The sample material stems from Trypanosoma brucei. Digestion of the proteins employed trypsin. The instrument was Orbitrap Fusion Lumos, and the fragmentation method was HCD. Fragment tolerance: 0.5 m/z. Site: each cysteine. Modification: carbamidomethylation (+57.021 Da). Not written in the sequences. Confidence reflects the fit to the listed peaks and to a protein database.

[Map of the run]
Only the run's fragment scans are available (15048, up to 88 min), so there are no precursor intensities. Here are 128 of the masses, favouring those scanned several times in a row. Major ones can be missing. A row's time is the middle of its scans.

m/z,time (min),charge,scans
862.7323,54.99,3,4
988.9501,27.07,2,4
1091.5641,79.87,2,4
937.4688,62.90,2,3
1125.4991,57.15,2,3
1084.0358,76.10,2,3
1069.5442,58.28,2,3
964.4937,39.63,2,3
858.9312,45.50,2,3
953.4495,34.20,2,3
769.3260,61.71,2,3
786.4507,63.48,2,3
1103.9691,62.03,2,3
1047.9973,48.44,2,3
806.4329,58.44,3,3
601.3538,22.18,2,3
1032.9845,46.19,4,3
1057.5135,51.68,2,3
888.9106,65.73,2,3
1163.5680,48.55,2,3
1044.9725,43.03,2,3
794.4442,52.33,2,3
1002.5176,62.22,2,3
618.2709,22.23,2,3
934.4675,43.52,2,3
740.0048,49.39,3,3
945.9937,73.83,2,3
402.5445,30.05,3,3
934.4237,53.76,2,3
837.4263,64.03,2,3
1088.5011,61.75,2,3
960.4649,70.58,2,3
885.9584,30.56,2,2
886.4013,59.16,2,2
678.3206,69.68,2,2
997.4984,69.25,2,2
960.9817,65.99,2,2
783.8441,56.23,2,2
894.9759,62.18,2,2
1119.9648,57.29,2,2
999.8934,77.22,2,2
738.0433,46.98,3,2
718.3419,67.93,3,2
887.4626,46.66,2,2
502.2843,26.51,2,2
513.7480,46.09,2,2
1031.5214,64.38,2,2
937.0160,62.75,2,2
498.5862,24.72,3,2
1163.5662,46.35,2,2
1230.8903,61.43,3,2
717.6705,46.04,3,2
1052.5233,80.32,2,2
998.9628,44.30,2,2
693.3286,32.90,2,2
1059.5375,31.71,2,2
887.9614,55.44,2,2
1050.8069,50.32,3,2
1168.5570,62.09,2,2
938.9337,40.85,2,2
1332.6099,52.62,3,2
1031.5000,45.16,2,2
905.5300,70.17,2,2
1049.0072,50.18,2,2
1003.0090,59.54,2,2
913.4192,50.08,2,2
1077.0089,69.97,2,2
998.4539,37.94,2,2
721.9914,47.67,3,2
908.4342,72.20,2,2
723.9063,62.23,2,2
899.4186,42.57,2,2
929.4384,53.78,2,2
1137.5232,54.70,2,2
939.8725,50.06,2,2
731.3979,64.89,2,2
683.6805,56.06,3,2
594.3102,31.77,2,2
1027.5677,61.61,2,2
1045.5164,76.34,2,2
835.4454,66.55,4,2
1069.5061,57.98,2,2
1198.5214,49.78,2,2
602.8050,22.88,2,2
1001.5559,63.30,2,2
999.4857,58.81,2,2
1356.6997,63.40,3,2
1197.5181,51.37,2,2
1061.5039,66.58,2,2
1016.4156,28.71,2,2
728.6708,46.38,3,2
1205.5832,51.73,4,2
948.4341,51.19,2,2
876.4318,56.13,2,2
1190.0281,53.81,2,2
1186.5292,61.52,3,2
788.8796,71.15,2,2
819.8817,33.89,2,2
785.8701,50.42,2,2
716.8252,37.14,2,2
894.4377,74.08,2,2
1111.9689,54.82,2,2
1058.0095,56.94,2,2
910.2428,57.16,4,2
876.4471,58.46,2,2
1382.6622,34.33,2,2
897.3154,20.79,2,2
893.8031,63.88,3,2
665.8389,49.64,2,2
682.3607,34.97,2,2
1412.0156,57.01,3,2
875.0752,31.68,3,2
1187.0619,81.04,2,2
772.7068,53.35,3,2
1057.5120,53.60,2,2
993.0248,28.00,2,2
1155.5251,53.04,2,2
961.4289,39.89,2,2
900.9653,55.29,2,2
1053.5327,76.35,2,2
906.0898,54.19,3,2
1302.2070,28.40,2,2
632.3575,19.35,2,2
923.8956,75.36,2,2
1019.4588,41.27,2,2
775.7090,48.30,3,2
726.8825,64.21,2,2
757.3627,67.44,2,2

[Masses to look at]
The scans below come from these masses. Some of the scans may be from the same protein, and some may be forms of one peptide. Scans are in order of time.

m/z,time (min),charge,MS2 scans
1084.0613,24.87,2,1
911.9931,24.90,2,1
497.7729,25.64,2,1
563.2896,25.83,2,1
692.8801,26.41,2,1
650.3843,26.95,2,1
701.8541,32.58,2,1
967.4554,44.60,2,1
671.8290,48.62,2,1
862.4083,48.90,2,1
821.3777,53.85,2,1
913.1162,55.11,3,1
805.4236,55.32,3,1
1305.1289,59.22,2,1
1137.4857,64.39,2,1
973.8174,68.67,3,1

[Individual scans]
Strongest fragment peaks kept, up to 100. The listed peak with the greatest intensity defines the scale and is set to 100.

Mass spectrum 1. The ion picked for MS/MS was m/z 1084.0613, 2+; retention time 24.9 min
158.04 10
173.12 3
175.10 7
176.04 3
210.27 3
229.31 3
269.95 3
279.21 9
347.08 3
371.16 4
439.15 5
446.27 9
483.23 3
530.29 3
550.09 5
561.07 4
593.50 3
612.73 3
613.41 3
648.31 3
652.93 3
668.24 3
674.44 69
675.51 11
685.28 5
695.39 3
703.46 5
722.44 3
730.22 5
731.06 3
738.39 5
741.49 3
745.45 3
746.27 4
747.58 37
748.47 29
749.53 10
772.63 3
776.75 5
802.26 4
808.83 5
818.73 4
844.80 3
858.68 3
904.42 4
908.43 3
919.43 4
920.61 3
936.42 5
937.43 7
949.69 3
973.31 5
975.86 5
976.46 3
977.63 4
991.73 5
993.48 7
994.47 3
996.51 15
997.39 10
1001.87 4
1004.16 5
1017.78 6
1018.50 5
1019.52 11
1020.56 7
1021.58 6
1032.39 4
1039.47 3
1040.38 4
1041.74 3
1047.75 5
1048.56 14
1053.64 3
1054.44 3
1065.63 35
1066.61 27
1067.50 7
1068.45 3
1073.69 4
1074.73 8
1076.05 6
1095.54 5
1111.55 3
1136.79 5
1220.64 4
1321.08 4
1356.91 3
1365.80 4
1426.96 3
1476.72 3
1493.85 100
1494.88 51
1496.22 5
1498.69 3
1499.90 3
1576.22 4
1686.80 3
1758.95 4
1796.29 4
What each peak is: no assignments
What it could be: unknown

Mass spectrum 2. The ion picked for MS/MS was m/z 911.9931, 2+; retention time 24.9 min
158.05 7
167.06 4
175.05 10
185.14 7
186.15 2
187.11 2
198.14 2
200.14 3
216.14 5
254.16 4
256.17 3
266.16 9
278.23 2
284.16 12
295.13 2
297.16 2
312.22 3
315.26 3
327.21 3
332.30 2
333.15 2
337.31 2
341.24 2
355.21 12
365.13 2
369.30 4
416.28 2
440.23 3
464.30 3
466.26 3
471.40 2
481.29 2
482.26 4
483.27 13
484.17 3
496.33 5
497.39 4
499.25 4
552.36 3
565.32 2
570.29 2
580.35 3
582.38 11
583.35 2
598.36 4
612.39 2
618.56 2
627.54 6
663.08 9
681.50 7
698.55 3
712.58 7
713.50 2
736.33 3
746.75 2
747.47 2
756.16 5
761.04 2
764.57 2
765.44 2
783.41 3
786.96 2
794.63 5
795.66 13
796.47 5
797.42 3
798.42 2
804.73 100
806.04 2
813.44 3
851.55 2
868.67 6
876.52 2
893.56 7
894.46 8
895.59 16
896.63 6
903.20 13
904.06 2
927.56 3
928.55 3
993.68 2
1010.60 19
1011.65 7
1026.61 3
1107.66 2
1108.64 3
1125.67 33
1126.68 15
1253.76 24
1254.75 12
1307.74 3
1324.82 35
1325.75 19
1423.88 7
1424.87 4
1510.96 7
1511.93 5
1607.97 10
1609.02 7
What each peak is: y1 +R = 175.05 | y2 +H = 312.22 | y3 +G = 369.30 | y4 +N = 483.27 | y5 +V = 582.38 | y7 +LV = 794.63 | y8 +T = 895.59 | y9 +D = 1010.60 | y10 +D = 1125.67 | y11 +K = 1253.76 | y11^2 = 627.54 | y12 +A = 1324.82 | y12^2 = 663.08 | y13 +V = 1423.88 | y13^2 = 712.58 | y14 +S = 1510.96 | y15 +P = 1607.97 | y15^2 = 804.73 | y16^2 +K = 868.67 | b2 +SK = 216.14 | b7 = 698.55 | b9 +DD = 928.55 | b15 = 1511.93 | y4-NH3 = 466.26 | y5-NH3 = 565.32 | y9-NH3 = 993.68 | y10-H2O = 1107.66 | y10-NH3 = 1108.64 | y12-NH3 = 1307.74 | b2-H2O = 198.14 | b5-H2O = 481.29 | b5-NH3 = 482.26 | b6-H2O = 552.36 | a5 = 471.40 | y15-H2O^2 or b8-H2O = 795.66 | precursor-H2O^2 = 903.20 | y4+i = 484.17 | y5+i = 583.35 | y8+i = 896.63 | y10+i = 1126.68 | y11+i = 1254.75 | y12+i = 1325.75 | y13+i = 1424.87 | y15+i = 1609.02
What it could be:
1) SKPSVAKDDTLVVNGHR, probability 99%
Protein: Glyceraldehyde-3-phosphate dehydrogenase, glycosomal (P22512)

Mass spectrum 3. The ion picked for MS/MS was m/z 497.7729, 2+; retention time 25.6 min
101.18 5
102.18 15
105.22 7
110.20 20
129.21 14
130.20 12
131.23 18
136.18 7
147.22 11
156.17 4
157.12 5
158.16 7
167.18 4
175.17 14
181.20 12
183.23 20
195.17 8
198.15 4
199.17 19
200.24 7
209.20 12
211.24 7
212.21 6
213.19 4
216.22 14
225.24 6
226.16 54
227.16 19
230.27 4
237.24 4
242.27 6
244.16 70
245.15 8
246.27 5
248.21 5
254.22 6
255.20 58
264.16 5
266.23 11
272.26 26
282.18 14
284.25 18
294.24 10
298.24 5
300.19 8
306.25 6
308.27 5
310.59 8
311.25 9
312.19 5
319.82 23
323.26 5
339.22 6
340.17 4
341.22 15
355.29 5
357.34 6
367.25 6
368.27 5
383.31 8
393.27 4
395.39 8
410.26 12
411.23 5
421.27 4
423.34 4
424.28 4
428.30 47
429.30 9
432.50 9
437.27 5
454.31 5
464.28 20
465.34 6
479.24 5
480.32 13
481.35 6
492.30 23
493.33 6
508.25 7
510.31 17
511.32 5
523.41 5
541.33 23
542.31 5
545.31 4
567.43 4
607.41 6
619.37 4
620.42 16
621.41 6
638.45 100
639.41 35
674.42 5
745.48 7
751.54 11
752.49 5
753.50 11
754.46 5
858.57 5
What each peak is: no assignments
What it could be: no confident match

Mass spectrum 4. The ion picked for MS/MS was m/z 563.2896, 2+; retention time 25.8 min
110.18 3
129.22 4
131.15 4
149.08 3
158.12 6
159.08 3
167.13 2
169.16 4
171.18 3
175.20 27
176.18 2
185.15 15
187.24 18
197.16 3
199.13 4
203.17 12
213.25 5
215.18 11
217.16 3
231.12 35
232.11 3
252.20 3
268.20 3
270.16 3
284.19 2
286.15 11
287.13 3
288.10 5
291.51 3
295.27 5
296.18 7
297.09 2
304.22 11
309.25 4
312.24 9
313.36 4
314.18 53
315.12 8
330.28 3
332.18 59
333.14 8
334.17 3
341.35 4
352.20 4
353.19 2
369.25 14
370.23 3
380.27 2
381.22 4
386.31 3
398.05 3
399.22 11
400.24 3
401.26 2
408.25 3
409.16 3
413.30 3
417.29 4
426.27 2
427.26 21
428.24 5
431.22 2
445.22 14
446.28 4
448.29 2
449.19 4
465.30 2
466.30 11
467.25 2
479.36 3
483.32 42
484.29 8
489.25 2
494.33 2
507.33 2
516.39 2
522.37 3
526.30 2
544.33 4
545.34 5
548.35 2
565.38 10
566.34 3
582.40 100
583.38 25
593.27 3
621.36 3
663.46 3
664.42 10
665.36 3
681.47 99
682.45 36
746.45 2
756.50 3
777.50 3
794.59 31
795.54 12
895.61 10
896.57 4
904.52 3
Compared with scan 2, this peptide measures about 697.41 Da lighter. Recurring here: scan 2's y1, y2, y3, y4, y5, y7 and y8. Shifted by that mass: that scan's b9 to 231.12 (b2 here).
What each peak is: y1 +R = 175.20 | y2 +H = 312.24 | y3 +G = 369.25 | y4 +N = 483.32 | y5 +V = 582.40 | y6 +V = 681.47 | y7 +L = 794.59 | y8 +T = 895.61 | b2 +DD = 231.12 | b3 +T = 332.18 | b4 +L = 445.22 | b5 +V = 544.33 | y1-NH3 = 158.12 | y2-NH3 = 295.27 | y3-NH3 = 352.20 | y4-H2O = 465.30 | y4-NH3 = 466.30 | y5-NH3 = 565.38 | y6-NH3 = 664.42 | y7-NH3 = 777.50 | b3-H2O = 314.18 | b4-H2O = 427.26 | b5-H2O = 526.30 | a2 = 203.17 | a3 = 304.22 | a4 = 417.29 | Imm-H = 110.18 | y3+i = 370.23 | b4-H2O+i = 428.24 | b4+i = 446.28 | y4-NH3+i = 467.25 | y4+i = 484.29 | y5-NH3+i = 566.34 | y5+i = 583.38 | y6-NH3+i = 665.36 | y6+i = 682.45 | y7+i = 795.54 | y8+i = 896.57
What it could be:
1) DDTLVVNGHR, probability 99%
Protein: Glyceraldehyde-3-phosphate dehydrogenase, glycosomal (P22512)

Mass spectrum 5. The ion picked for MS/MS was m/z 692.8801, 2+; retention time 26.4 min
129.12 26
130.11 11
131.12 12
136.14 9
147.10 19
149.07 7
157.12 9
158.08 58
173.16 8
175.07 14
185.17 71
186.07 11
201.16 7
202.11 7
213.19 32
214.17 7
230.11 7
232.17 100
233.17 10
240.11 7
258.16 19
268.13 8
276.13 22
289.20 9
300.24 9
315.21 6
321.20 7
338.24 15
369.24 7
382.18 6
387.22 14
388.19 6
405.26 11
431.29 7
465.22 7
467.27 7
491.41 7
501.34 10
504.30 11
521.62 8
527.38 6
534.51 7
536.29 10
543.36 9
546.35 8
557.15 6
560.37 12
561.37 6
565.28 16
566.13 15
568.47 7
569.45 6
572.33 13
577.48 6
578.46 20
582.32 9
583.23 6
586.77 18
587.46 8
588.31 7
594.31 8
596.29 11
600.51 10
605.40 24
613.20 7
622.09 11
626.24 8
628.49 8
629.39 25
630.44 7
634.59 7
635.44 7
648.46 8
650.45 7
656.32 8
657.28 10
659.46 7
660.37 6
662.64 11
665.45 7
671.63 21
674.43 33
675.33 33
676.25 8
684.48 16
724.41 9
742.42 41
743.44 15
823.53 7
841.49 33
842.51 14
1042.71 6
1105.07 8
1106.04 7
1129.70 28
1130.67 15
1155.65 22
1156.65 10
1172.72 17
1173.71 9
What each peak is: y1 +K = 147.10 | y2 +E = 276.13 | y3 +E = 405.26 | y4 +V = 504.30 | y5 +T = 605.40 | y6 +H = 742.42 | y7 +V = 841.49 | b2 +VL = 213.19 | b3 +S = 300.24 | b4 +S = 387.22 | b5 +R = 543.36 | y1-H2O = 129.12 | y2-H2O = 258.16 | y6-H2O = 724.41 | y7-H2O = 823.53 | b4-H2O = 369.24 | a2 = 185.17 | y6+i = 743.44 | y7+i = 842.51
What it could be:
1) VLSSRVHTVEEK selected as M+1, probability 90%

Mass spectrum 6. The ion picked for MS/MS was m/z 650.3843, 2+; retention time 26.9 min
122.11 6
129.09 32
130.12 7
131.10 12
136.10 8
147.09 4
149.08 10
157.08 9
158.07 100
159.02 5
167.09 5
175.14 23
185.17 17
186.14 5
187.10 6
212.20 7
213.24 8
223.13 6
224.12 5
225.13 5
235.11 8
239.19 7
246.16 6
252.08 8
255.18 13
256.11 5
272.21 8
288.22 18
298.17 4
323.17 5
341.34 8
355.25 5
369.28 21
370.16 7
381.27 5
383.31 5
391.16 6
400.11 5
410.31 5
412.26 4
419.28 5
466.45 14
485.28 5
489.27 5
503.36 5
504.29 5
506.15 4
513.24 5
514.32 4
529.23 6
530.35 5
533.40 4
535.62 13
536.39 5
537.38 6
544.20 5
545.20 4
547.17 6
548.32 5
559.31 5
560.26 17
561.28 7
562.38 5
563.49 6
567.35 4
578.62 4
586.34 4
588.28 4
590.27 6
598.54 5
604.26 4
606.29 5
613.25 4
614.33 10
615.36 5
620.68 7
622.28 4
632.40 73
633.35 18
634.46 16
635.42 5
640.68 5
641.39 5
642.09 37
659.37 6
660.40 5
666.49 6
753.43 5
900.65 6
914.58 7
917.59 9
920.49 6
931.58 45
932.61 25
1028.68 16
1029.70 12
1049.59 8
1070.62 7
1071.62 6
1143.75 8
What each peak is: y1 +R = 175.14 | y2 +P = 272.21 | y5 +SFK = 634.46 | y8 +PAE = 931.58 | b2 +IV = 213.24 | b3 +R = 369.28 | b5 +PA = 537.38 | b6 +E = 666.49 | b7 +S = 753.43 | b8 +F = 900.65 | b9 +K = 1028.68 | y1-NH3 = 158.07 | y2-NH3 = 255.18 | y3-NH3 = 383.31 | y8-NH3 = 914.58 | y9-NH3 = 1070.62 | a2 = 185.17 | a3 = 341.34 | b4 or y8^2 = 466.45 | b3+i = 370.16 | y5+i = 635.42 | y8+i = 932.61 | b9+i = 1029.70 | y9-NH3+i = 1071.62
What it could be:
1) IVRPAESFKPR, probability 99%
Protein: STOP axonemal protein (Tb08.11J15.480, Q57YM5)

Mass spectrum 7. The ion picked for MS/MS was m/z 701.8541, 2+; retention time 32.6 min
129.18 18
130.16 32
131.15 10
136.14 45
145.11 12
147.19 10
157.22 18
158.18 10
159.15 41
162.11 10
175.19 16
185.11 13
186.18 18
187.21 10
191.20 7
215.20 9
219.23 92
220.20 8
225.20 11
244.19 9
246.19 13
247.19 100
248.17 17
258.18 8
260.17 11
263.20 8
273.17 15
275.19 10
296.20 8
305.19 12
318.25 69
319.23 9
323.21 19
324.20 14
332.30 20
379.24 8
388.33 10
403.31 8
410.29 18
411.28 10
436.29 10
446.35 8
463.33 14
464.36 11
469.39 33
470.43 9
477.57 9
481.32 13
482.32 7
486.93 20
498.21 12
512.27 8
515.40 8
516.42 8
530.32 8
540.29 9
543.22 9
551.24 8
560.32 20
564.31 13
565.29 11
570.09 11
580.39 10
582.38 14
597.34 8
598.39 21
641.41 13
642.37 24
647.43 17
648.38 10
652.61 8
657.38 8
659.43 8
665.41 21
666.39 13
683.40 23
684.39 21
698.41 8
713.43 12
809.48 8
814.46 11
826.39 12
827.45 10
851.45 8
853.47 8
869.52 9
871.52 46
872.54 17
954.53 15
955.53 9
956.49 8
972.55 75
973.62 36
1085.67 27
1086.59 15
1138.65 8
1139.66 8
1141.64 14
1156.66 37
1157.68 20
What each peak is: y1 +K = 147.19 | y2 +Q = 275.19 | y3 +G = 332.30 | y4 +H = 469.39 | y5 +E = 598.39 | y6 +D = 713.43 | y7 +T = 814.46 | y8 +G = 871.52 | y8^2 = 436.29 | y9 +T = 972.55 | y9^2 = 486.93 | y10 +L = 1085.67 | y11 +A = 1156.66 | y12^2 +F = 652.61 | b2 +VF = 247.19 | b3 +A = 318.25 | y1-H2O = 129.18 | y1-NH3 = 130.16 | y5-H2O = 580.39 | y8-H2O = 853.47 | y9-H2O = 954.53 | y11-H2O = 1138.65 | y11-NH3 = 1139.66 | b5-NH3 = 515.40 | a2 = 219.23 | a4 = 403.31 | y4+i = 470.43 | y8+i = 872.54 | y9+i = 973.62 | y10+i = 1086.59 | y11+i = 1157.68
What it could be:
1) VFALTGTDEHGQK, probability 99%
Protein: methionine--tRNA ligase (Tb10.70.6470, Q38C91)

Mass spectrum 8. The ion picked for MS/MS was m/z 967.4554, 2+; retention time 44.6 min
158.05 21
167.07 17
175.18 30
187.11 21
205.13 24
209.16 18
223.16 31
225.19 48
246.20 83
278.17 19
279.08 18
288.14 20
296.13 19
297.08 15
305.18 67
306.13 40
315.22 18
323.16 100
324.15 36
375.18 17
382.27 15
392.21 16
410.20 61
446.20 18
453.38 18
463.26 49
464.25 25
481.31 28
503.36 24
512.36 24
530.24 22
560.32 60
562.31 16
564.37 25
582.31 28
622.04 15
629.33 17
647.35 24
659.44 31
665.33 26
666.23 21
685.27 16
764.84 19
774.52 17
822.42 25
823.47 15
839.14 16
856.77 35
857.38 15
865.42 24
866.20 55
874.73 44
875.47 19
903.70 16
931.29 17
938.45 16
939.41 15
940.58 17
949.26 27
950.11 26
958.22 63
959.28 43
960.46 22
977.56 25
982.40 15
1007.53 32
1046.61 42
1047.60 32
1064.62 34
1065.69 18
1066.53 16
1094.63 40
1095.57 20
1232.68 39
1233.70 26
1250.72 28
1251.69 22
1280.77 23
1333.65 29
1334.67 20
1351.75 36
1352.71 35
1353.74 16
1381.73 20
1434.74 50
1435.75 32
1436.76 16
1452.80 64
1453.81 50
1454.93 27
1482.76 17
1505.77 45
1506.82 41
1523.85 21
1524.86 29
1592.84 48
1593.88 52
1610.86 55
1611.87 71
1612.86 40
What each peak is: no assignments
What it could be: no reliable match

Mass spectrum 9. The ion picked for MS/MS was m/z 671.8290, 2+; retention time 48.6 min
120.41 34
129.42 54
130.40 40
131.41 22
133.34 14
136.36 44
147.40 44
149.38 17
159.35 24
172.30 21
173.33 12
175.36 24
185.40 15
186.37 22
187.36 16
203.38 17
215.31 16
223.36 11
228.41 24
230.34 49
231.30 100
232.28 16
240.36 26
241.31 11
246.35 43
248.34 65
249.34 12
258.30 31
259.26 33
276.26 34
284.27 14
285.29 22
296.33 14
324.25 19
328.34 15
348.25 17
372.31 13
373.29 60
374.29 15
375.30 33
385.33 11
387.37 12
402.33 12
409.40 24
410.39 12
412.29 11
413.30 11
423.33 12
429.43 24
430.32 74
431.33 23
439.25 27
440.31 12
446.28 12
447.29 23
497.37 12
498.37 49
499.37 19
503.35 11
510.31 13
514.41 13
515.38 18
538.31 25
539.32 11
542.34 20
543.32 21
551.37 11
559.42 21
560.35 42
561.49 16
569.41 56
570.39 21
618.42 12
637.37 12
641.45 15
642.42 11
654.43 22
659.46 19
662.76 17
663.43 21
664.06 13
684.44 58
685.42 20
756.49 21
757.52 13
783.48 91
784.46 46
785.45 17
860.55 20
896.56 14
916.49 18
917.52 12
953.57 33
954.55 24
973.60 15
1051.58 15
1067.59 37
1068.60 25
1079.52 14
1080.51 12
What each peak is: y1 +K = 147.40 | y2 +V = 246.35 | y3 +Y = 409.40 | y4 +C = 569.41 | y5 +D = 684.44 | y6 +V = 783.48 | y7 +I = 896.56 | y8 +G = 953.57 | y9 +N = 1067.59 | b2 +QF = 276.26 | b4 +NG = 447.29 | b5 +I = 560.35 | b6 +V = 659.46 | y4-H2O = 551.37 | b2-H2O = 258.30 | b2-NH3 = 259.26 | b3-H2O = 372.31 | b3-NH3 = 373.29 | b4-NH3 = 430.32 | b5-H2O = 542.34 | b5-NH3 = 543.32 | b6-H2O = 641.45 | b7-H2O = 756.49 | b8-H2O = 916.49 | a2 = 248.34 | Imm-Y = 136.36 | b3-NH3+i = 374.29 | b4-NH3+i = 431.33 | b5+i = 561.49 | y4+i = 570.39 | y5+i = 685.42 | b7-H2O+i = 757.52 | y6+i = 784.46 | y8+i = 954.55 | y9+i = 1068.60
What it could be:
1) QFNGIVDCYVK, probability 99%
Protein: ADP/ATP translocase (Tb10.61.1810, Q388C4)

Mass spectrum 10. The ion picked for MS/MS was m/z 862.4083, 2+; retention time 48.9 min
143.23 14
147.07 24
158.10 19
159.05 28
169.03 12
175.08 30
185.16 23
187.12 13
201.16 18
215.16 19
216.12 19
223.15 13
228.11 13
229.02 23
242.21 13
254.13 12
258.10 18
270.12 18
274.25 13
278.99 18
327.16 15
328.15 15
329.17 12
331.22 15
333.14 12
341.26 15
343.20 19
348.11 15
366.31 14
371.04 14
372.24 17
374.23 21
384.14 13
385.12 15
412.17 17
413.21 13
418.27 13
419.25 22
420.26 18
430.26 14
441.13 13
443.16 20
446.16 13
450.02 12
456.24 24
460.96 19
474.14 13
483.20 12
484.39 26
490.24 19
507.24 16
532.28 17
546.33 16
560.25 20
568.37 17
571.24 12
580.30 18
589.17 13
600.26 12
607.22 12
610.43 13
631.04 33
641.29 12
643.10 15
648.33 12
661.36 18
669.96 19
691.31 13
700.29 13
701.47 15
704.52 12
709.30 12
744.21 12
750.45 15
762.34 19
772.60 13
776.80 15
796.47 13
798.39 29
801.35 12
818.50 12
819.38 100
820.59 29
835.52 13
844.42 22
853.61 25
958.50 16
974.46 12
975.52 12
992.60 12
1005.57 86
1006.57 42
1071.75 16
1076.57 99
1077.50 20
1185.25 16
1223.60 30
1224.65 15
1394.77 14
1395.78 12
What each peak is: y1 +R = 175.08 | y3 +AQ = 374.23 | y5 +AS = 532.28 | y6 +E = 661.36 | y7 +T = 762.34 | y8 +G = 819.38 | y9 +W = 1005.57 | y10 +A = 1076.57 | y11 +F = 1223.60 | y13 +GN = 1394.77 | b2 +LD = 229.02 | b6 = 648.33 | y1-NH3 = 158.10 | y8-H2O = 801.35 | b5-H2O = 483.20 | a2 = 201.16 | a7 = 691.31 | precursor-H2O^2 = 853.61 | Imm-W = 159.05 | y9+i = 1006.57 | y10+i = 1077.50 | y11+i = 1224.65 | y13+i = 1395.78
What it could be:
1) LDTGNFAWGTEASAQR, probability 99%
Protein: 40S ribosomal protein S8 (Tb08.11J15.560, Q57YL6)

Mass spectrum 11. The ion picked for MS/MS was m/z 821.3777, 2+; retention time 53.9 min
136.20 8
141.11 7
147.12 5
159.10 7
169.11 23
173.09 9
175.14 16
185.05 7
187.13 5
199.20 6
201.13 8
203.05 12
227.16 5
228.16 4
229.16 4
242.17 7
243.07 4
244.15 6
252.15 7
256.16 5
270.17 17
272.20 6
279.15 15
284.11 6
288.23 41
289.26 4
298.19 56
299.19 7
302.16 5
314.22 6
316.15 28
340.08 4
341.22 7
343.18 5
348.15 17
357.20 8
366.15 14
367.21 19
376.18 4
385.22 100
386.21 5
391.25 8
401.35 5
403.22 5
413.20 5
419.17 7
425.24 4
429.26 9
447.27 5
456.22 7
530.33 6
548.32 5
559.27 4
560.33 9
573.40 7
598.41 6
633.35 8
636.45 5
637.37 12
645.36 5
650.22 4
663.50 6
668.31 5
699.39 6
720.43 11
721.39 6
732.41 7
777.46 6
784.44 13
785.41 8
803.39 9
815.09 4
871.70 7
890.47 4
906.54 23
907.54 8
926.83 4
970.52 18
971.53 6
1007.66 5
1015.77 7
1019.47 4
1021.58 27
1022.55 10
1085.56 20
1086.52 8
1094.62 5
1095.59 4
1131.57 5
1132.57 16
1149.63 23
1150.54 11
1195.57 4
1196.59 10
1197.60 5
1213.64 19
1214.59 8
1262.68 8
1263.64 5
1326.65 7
What each peak is: no assignments
What it could be: not identified

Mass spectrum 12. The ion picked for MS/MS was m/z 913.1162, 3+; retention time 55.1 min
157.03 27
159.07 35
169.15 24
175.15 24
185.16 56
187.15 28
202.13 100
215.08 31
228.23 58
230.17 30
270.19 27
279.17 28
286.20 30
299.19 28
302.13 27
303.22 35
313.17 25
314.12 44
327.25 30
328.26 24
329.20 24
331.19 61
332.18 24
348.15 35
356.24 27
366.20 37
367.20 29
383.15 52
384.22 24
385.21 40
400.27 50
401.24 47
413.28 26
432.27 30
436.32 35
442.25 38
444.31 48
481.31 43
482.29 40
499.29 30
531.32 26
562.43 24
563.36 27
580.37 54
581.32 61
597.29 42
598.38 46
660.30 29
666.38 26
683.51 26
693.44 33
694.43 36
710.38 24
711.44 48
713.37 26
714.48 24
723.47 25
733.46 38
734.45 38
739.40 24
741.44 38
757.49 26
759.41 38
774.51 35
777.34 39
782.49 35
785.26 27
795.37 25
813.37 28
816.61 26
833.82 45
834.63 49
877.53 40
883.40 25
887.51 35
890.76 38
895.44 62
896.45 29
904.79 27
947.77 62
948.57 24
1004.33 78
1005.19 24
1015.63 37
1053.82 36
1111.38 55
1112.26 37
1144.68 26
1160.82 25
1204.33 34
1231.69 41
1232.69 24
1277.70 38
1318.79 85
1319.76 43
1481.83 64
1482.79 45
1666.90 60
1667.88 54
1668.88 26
What each peak is: y3 +ERK = 432.27 | y4 +V = 531.32 | y6 +NE = 774.51 | y7 +L = 887.51 | y7^2 = 444.31 | y8 +Q = 1015.63 | y9 +E = 1144.68 | y10 +S = 1231.69 | y11 +S = 1318.79 | y12 +Y = 1481.83 | y14 +GQ = 1666.90 | y14^2 = 833.82 | y15^2 +L = 890.76 | y16^2 +N = 947.77 | y17^2 +L = 1004.33 | y18^2 +V = 1053.82 | y19^2 +D = 1111.38 | y20^2 +V = 1160.82 | y21^2 +S = 1204.33 | b2 +SN = 202.13 | b3 +E = 331.19 | b13^2 = 710.38 | y2-NH3 = 286.20 | y6-NH3 = 757.49 | b2-NH3 = 185.16 | b3-H2O = 313.17 | b4-H2O = 400.27 | b5-H2O = 499.29 | b7-H2O = 713.37 | y2 or a3 = 303.22 | y5 or y11^2 = 660.30 | y12^2 or y19^3 = 741.44 | y10+i = 1232.69 | y11+i = 1319.76 | y12+i = 1482.79 | y14+i = 1667.88
What it could be:
1) SNESVDVLNLGQYSSEQLNEVERK, probability 99%
Protein: Flagellum targeting protein kharon1 (Tb10.6k15.1500, Q38A80)

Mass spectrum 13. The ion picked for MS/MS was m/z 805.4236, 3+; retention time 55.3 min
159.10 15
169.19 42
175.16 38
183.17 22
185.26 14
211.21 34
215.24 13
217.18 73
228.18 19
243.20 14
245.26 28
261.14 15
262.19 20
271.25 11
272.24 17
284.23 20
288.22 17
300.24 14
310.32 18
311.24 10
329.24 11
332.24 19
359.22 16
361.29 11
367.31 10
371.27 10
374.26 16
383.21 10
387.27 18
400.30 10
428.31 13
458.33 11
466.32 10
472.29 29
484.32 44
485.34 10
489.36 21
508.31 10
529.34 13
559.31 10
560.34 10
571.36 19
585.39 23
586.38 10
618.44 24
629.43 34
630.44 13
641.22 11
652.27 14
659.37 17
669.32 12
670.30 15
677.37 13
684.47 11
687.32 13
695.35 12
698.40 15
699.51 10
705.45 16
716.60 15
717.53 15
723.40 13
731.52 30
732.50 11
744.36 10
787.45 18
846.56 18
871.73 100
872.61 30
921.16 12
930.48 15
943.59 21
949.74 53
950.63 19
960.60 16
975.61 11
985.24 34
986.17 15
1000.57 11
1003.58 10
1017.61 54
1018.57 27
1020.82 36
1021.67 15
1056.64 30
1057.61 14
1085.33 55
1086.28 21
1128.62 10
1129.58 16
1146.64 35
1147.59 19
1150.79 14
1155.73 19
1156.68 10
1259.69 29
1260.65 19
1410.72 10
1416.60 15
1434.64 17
What each peak is: y1 +R = 175.16 | y2 +S = 262.19 | y3 +V = 361.29 | y4 +Q = 489.36 | y5 +E = 618.44 | y6 +L = 731.52 | y7 +D = 846.56 | y8 +N = 960.60 | y9 +G = 1017.61 | y10 +E = 1146.64 | y11 +L = 1259.69 | b2 +TD = 217.18 | b3 +A = 288.22 | b4 +A = 359.22 | b6 +LV = 571.36 | b9 +KDE = 943.59 | b10 +L = 1056.64 | b11 +V = 1155.73 | y9-NH3 = 1000.57 | y10-H2O = 1128.62 | y10-NH3 = 1129.58 | y4^2 or y2-NH3 = 245.26 | y6+i = 732.50 | y9+i = 1018.57 | b10+i = 1057.61 | y10+i = 1147.59 | b11+i = 1156.68 | y11+i = 1260.65
What it could be:
1) TDAALVKDELVLEGNDLEQVSR, probability 99%
Protein: 60S ribosomal protein L9, putative (Tb10.70.7010, Q38CD0)

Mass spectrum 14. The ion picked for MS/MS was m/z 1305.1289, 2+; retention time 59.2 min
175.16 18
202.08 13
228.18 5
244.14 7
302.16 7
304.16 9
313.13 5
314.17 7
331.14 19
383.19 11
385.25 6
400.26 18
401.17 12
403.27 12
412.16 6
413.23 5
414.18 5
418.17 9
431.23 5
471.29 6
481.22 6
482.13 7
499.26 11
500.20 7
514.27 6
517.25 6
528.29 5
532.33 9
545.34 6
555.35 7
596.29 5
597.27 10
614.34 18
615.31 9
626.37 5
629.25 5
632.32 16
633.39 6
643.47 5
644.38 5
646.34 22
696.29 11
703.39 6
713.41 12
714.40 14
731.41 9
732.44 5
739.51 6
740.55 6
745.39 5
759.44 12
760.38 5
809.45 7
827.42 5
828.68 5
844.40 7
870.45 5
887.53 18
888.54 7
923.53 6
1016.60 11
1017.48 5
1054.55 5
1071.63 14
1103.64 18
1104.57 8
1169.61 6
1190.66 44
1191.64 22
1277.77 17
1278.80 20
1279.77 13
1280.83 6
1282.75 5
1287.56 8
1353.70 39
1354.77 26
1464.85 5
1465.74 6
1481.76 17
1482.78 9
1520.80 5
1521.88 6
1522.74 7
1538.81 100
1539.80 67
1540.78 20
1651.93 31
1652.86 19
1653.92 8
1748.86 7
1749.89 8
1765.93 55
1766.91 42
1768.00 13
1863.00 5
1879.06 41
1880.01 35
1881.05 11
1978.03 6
Compared with scan 12, this peptide measures about 128.08 Da lighter. Shared peaks include that scan's b2 and b3. Moved by the same mass: that scan's y3 to 304.16 (y2 here), y4 to 403.27 (y3 here), y6 to 646.34 (y5 here), y7 to 759.44 (y6 here), y8 to 887.53 (y7 here).
What each peak is: y1 +R = 175.16 | y2 +E = 304.16 | y3 +V = 403.27 | y4 +E = 532.33 | y5 +N = 646.34 | y6 +L = 759.44 | y7 +Q = 887.53 | y8 +E = 1016.60 | y9 +S = 1103.64 | y10 +S = 1190.66 | y11 +Y = 1353.70 | y12 +Q = 1481.76 | y13 +G = 1538.81 | y14 +L = 1651.93 | y15 +N = 1765.93 | y16 +L = 1879.06 | y17 +V = 1978.03 | b2 +SN = 202.08 | b3 +E = 331.14 | b4 +S = 418.17 | b5 +V = 517.25 | b6 +D = 632.32 | b7 +V = 731.41 | b8 +L = 844.40 | b10 +NL = 1071.63 | y3-H2O = 385.25 | y4-H2O = 514.27 | y7-NH3 = 870.45 | y13-H2O = 1520.80 | y15-NH3 = 1748.86 | b3-H2O = 313.13 | b3-NH3 = 314.17 | b4-H2O = 400.26 | b5-H2O = 499.26 | b6-H2O = 614.34 | b7-H2O = 713.41 | b7-NH3 = 714.40 | b8-NH3 = 827.42 | b10-NH3 = 1054.55 | a7 = 703.39 | b6+i = 633.39 | b7+i = 732.44 | y6+i = 760.38 | y7+i = 888.54 | y8+i = 1017.48 | y9+i = 1104.57 | y10+i = 1191.64 | y11+i = 1354.77 | y12+i = 1482.78 | y13+i = 1539.80 | y14+i = 1652.86 | y15-NH3+i = 1749.89 | y15+i = 1766.91 | y16+i = 1880.01
What it could be:
1) SNESVDVLNLGQYSSEQLNEVER, probability 99%
Protein: Flagellum targeting protein kharon1 (Tb10.6k15.1500, Q38A80)

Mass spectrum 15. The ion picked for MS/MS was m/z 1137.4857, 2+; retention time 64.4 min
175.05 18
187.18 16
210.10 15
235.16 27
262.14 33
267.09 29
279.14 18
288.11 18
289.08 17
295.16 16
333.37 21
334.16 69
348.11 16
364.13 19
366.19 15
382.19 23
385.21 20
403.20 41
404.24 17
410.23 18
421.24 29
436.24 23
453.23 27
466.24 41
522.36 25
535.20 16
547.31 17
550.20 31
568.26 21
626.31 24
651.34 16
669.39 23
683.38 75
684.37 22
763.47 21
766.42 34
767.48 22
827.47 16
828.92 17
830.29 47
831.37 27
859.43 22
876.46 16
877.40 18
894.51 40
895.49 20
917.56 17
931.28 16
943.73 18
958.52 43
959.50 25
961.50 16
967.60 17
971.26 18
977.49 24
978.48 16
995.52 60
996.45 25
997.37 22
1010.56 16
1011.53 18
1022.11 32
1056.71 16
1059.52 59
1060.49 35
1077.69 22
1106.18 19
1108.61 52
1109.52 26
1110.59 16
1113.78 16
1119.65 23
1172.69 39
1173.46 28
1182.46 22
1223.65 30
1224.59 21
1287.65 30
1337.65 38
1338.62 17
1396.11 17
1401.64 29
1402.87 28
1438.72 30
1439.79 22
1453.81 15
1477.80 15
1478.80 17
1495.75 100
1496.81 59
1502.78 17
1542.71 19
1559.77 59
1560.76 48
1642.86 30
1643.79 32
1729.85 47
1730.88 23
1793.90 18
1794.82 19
What each peak is: y1 +R = 175.05 | y2 +S = 262.14 | y4 +GF = 466.24 | y5 +C = 626.31 | y6 +G = 683.38 | y7 +M[+15.9949] = 830.29 | y8 +Q = 958.52 | y9 +T = 1059.52 | y10 +L = 1172.69 | y11 +D = 1287.65 | y12 +N = 1401.64 | y13 +T = 1502.78 | y14 +G = 1559.77 | y16 +SF = 1793.90 | y17^2 +F = 971.26 | b2 +AD = 187.18 | b3 +F = 334.16 | b5 +FS = 568.26 | y14-NH3 = 1542.71 | b5-H2O = 550.20 | a4 = 453.23 | y6+i = 684.37 | y7+i = 831.37 | y9+i = 1060.49 | y14+i = 1560.76 | y16+i = 1794.82
What it could be:
1) ADFFSFGTNDLTQM[+15.9949]GCGFSR, probability 99%
Protein: Pyruvate, phosphate dikinase (Tb11.02.4150, Q385E1)

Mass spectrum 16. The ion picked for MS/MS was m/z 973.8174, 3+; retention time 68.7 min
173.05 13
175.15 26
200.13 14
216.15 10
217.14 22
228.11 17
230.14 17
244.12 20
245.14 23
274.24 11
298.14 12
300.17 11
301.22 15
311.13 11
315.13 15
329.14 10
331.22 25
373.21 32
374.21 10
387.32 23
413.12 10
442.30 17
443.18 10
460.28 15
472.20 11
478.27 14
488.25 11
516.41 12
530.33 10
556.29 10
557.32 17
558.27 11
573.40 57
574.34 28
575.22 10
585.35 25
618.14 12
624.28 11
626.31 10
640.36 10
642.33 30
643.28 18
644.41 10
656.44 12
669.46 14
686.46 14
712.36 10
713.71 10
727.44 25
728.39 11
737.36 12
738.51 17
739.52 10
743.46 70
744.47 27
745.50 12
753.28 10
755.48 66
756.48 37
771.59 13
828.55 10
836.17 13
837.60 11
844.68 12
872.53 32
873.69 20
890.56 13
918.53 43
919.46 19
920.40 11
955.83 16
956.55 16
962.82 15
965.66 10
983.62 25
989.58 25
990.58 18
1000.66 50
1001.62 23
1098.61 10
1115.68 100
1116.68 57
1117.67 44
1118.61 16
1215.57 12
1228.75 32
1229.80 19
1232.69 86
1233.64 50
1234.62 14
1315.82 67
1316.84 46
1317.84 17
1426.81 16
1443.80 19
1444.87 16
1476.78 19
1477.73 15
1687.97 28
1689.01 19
What each peak is: y1 +R = 175.15 | y2 +V = 274.24 | y3 +L = 387.32 | y4 +E = 516.41 | y5 +G = 573.40 | y6 +I = 686.46 | y7 +G = 743.46 | y8 +E = 872.53 | y9 +Q = 1000.66 | y10 +D = 1115.68 | y11 +I = 1228.75 | y12 +S = 1315.82 | y13 +Q = 1443.80 | y15 +PF = 1687.97 | y15^2 = 844.68 | b2 +HY = 301.22 | b4 +GN = 472.20 | b5 +L = 585.35 | b6 +G = 642.33 | b7 +I = 755.48 | b8 +Y = 918.53 | b9 +A = 989.58 | b11 +QD = 1232.69 | b13 +PF = 1476.78 | y6-NH3 = 669.46 | y9-NH3 = 983.62 | y10-NH3 = 1098.61 | y13-NH3 = 1426.81 | b15-H2O^2 = 837.60 | a7 = 727.44 | a8 = 890.56 | y5+i = 574.34 | y7+i = 744.47 | b7+i = 756.48 | y8+i = 873.69 | b8+i = 919.46 | b9+i = 990.58 | y10+i = 1116.68 | y11+i = 1229.80 | b11+i = 1233.64 | y12+i = 1316.84 | y13+i = 1444.87 | b13+i = 1477.73 | y15+i = 1689.01
What it could be:
1) HYGNLGIYAQDPFQSIDQEGIGELVR, probability 99%
Protein: Pyruvate, phosphate dikinase (Tb11.02.4150, Q385E1)

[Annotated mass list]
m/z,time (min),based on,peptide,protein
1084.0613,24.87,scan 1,unassigned,-
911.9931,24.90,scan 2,SKPSVAKDDTLVVNGHR,"Glyceraldehyde-3-phosphate dehydrogenase, glycosomal (P22512)"
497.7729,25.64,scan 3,unassigned,-
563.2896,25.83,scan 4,DDTLVVNGHR,"Glyceraldehyde-3-phosphate dehydrogenase, glycosomal (P22512)"
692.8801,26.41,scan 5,VLSSRVHTVEEK selected as M+1,-
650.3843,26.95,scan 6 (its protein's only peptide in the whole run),IVRPAESFKPR,Tb08.11J15.480 (rests on one peptide)
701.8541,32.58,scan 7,VFALTGTDEHGQK,methionine--tRNA ligase (Q38C91)
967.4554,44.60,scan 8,unassigned,-
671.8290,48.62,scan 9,QFNGIVDCYVK,ADP/ATP translocase (Q388C4)
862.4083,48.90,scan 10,LDTGNFAWGTEASAQR,Tb08.11J15.560
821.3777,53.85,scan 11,unassigned,-
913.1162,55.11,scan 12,SNESVDVLNLGQYSSEQLNEVERK,Flagellum targeting protein kharon1 (Q38A80)
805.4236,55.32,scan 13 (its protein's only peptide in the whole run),TDAALVKDELVLEGNDLEQVSR,"60S ribosomal protein L9, putative (Q38CD0) (rests on one peptide)"
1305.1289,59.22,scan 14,SNESVDVLNLGQYSSEQLNEVER,Flagellum targeting protein kharon1 (Q38A80)
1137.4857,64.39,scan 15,ADFFSFGTNDLTQM[+15.9949]GCGFSR,"Pyruvate, phosphate dikinase (Q385E1)"
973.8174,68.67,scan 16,HYGNLGIYAQDPFQSIDQEGIGELVR,"Pyruvate, phosphate dikinase (Q385E1)"

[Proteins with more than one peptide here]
- Scans 2 and 4: 2 peptides of Glyceraldehyde-3-phosphate dehydrogenase, glycosomal (P22512). These scans cover residues 68-84 of its 359 residues.
- Scans 12 and 14: 2 peptides of Flagellum targeting protein kharon1 (Tb10.6k15.1500, Q38A80). These scans cover residues 226-249 of its 411 residues.
- Scans 15 and 16: 2 peptides of Pyruvate, phosphate dikinase (Tb11.02.4150, Q385E1). These scans cover residues 785-804 and 813-838 of its 913 residues.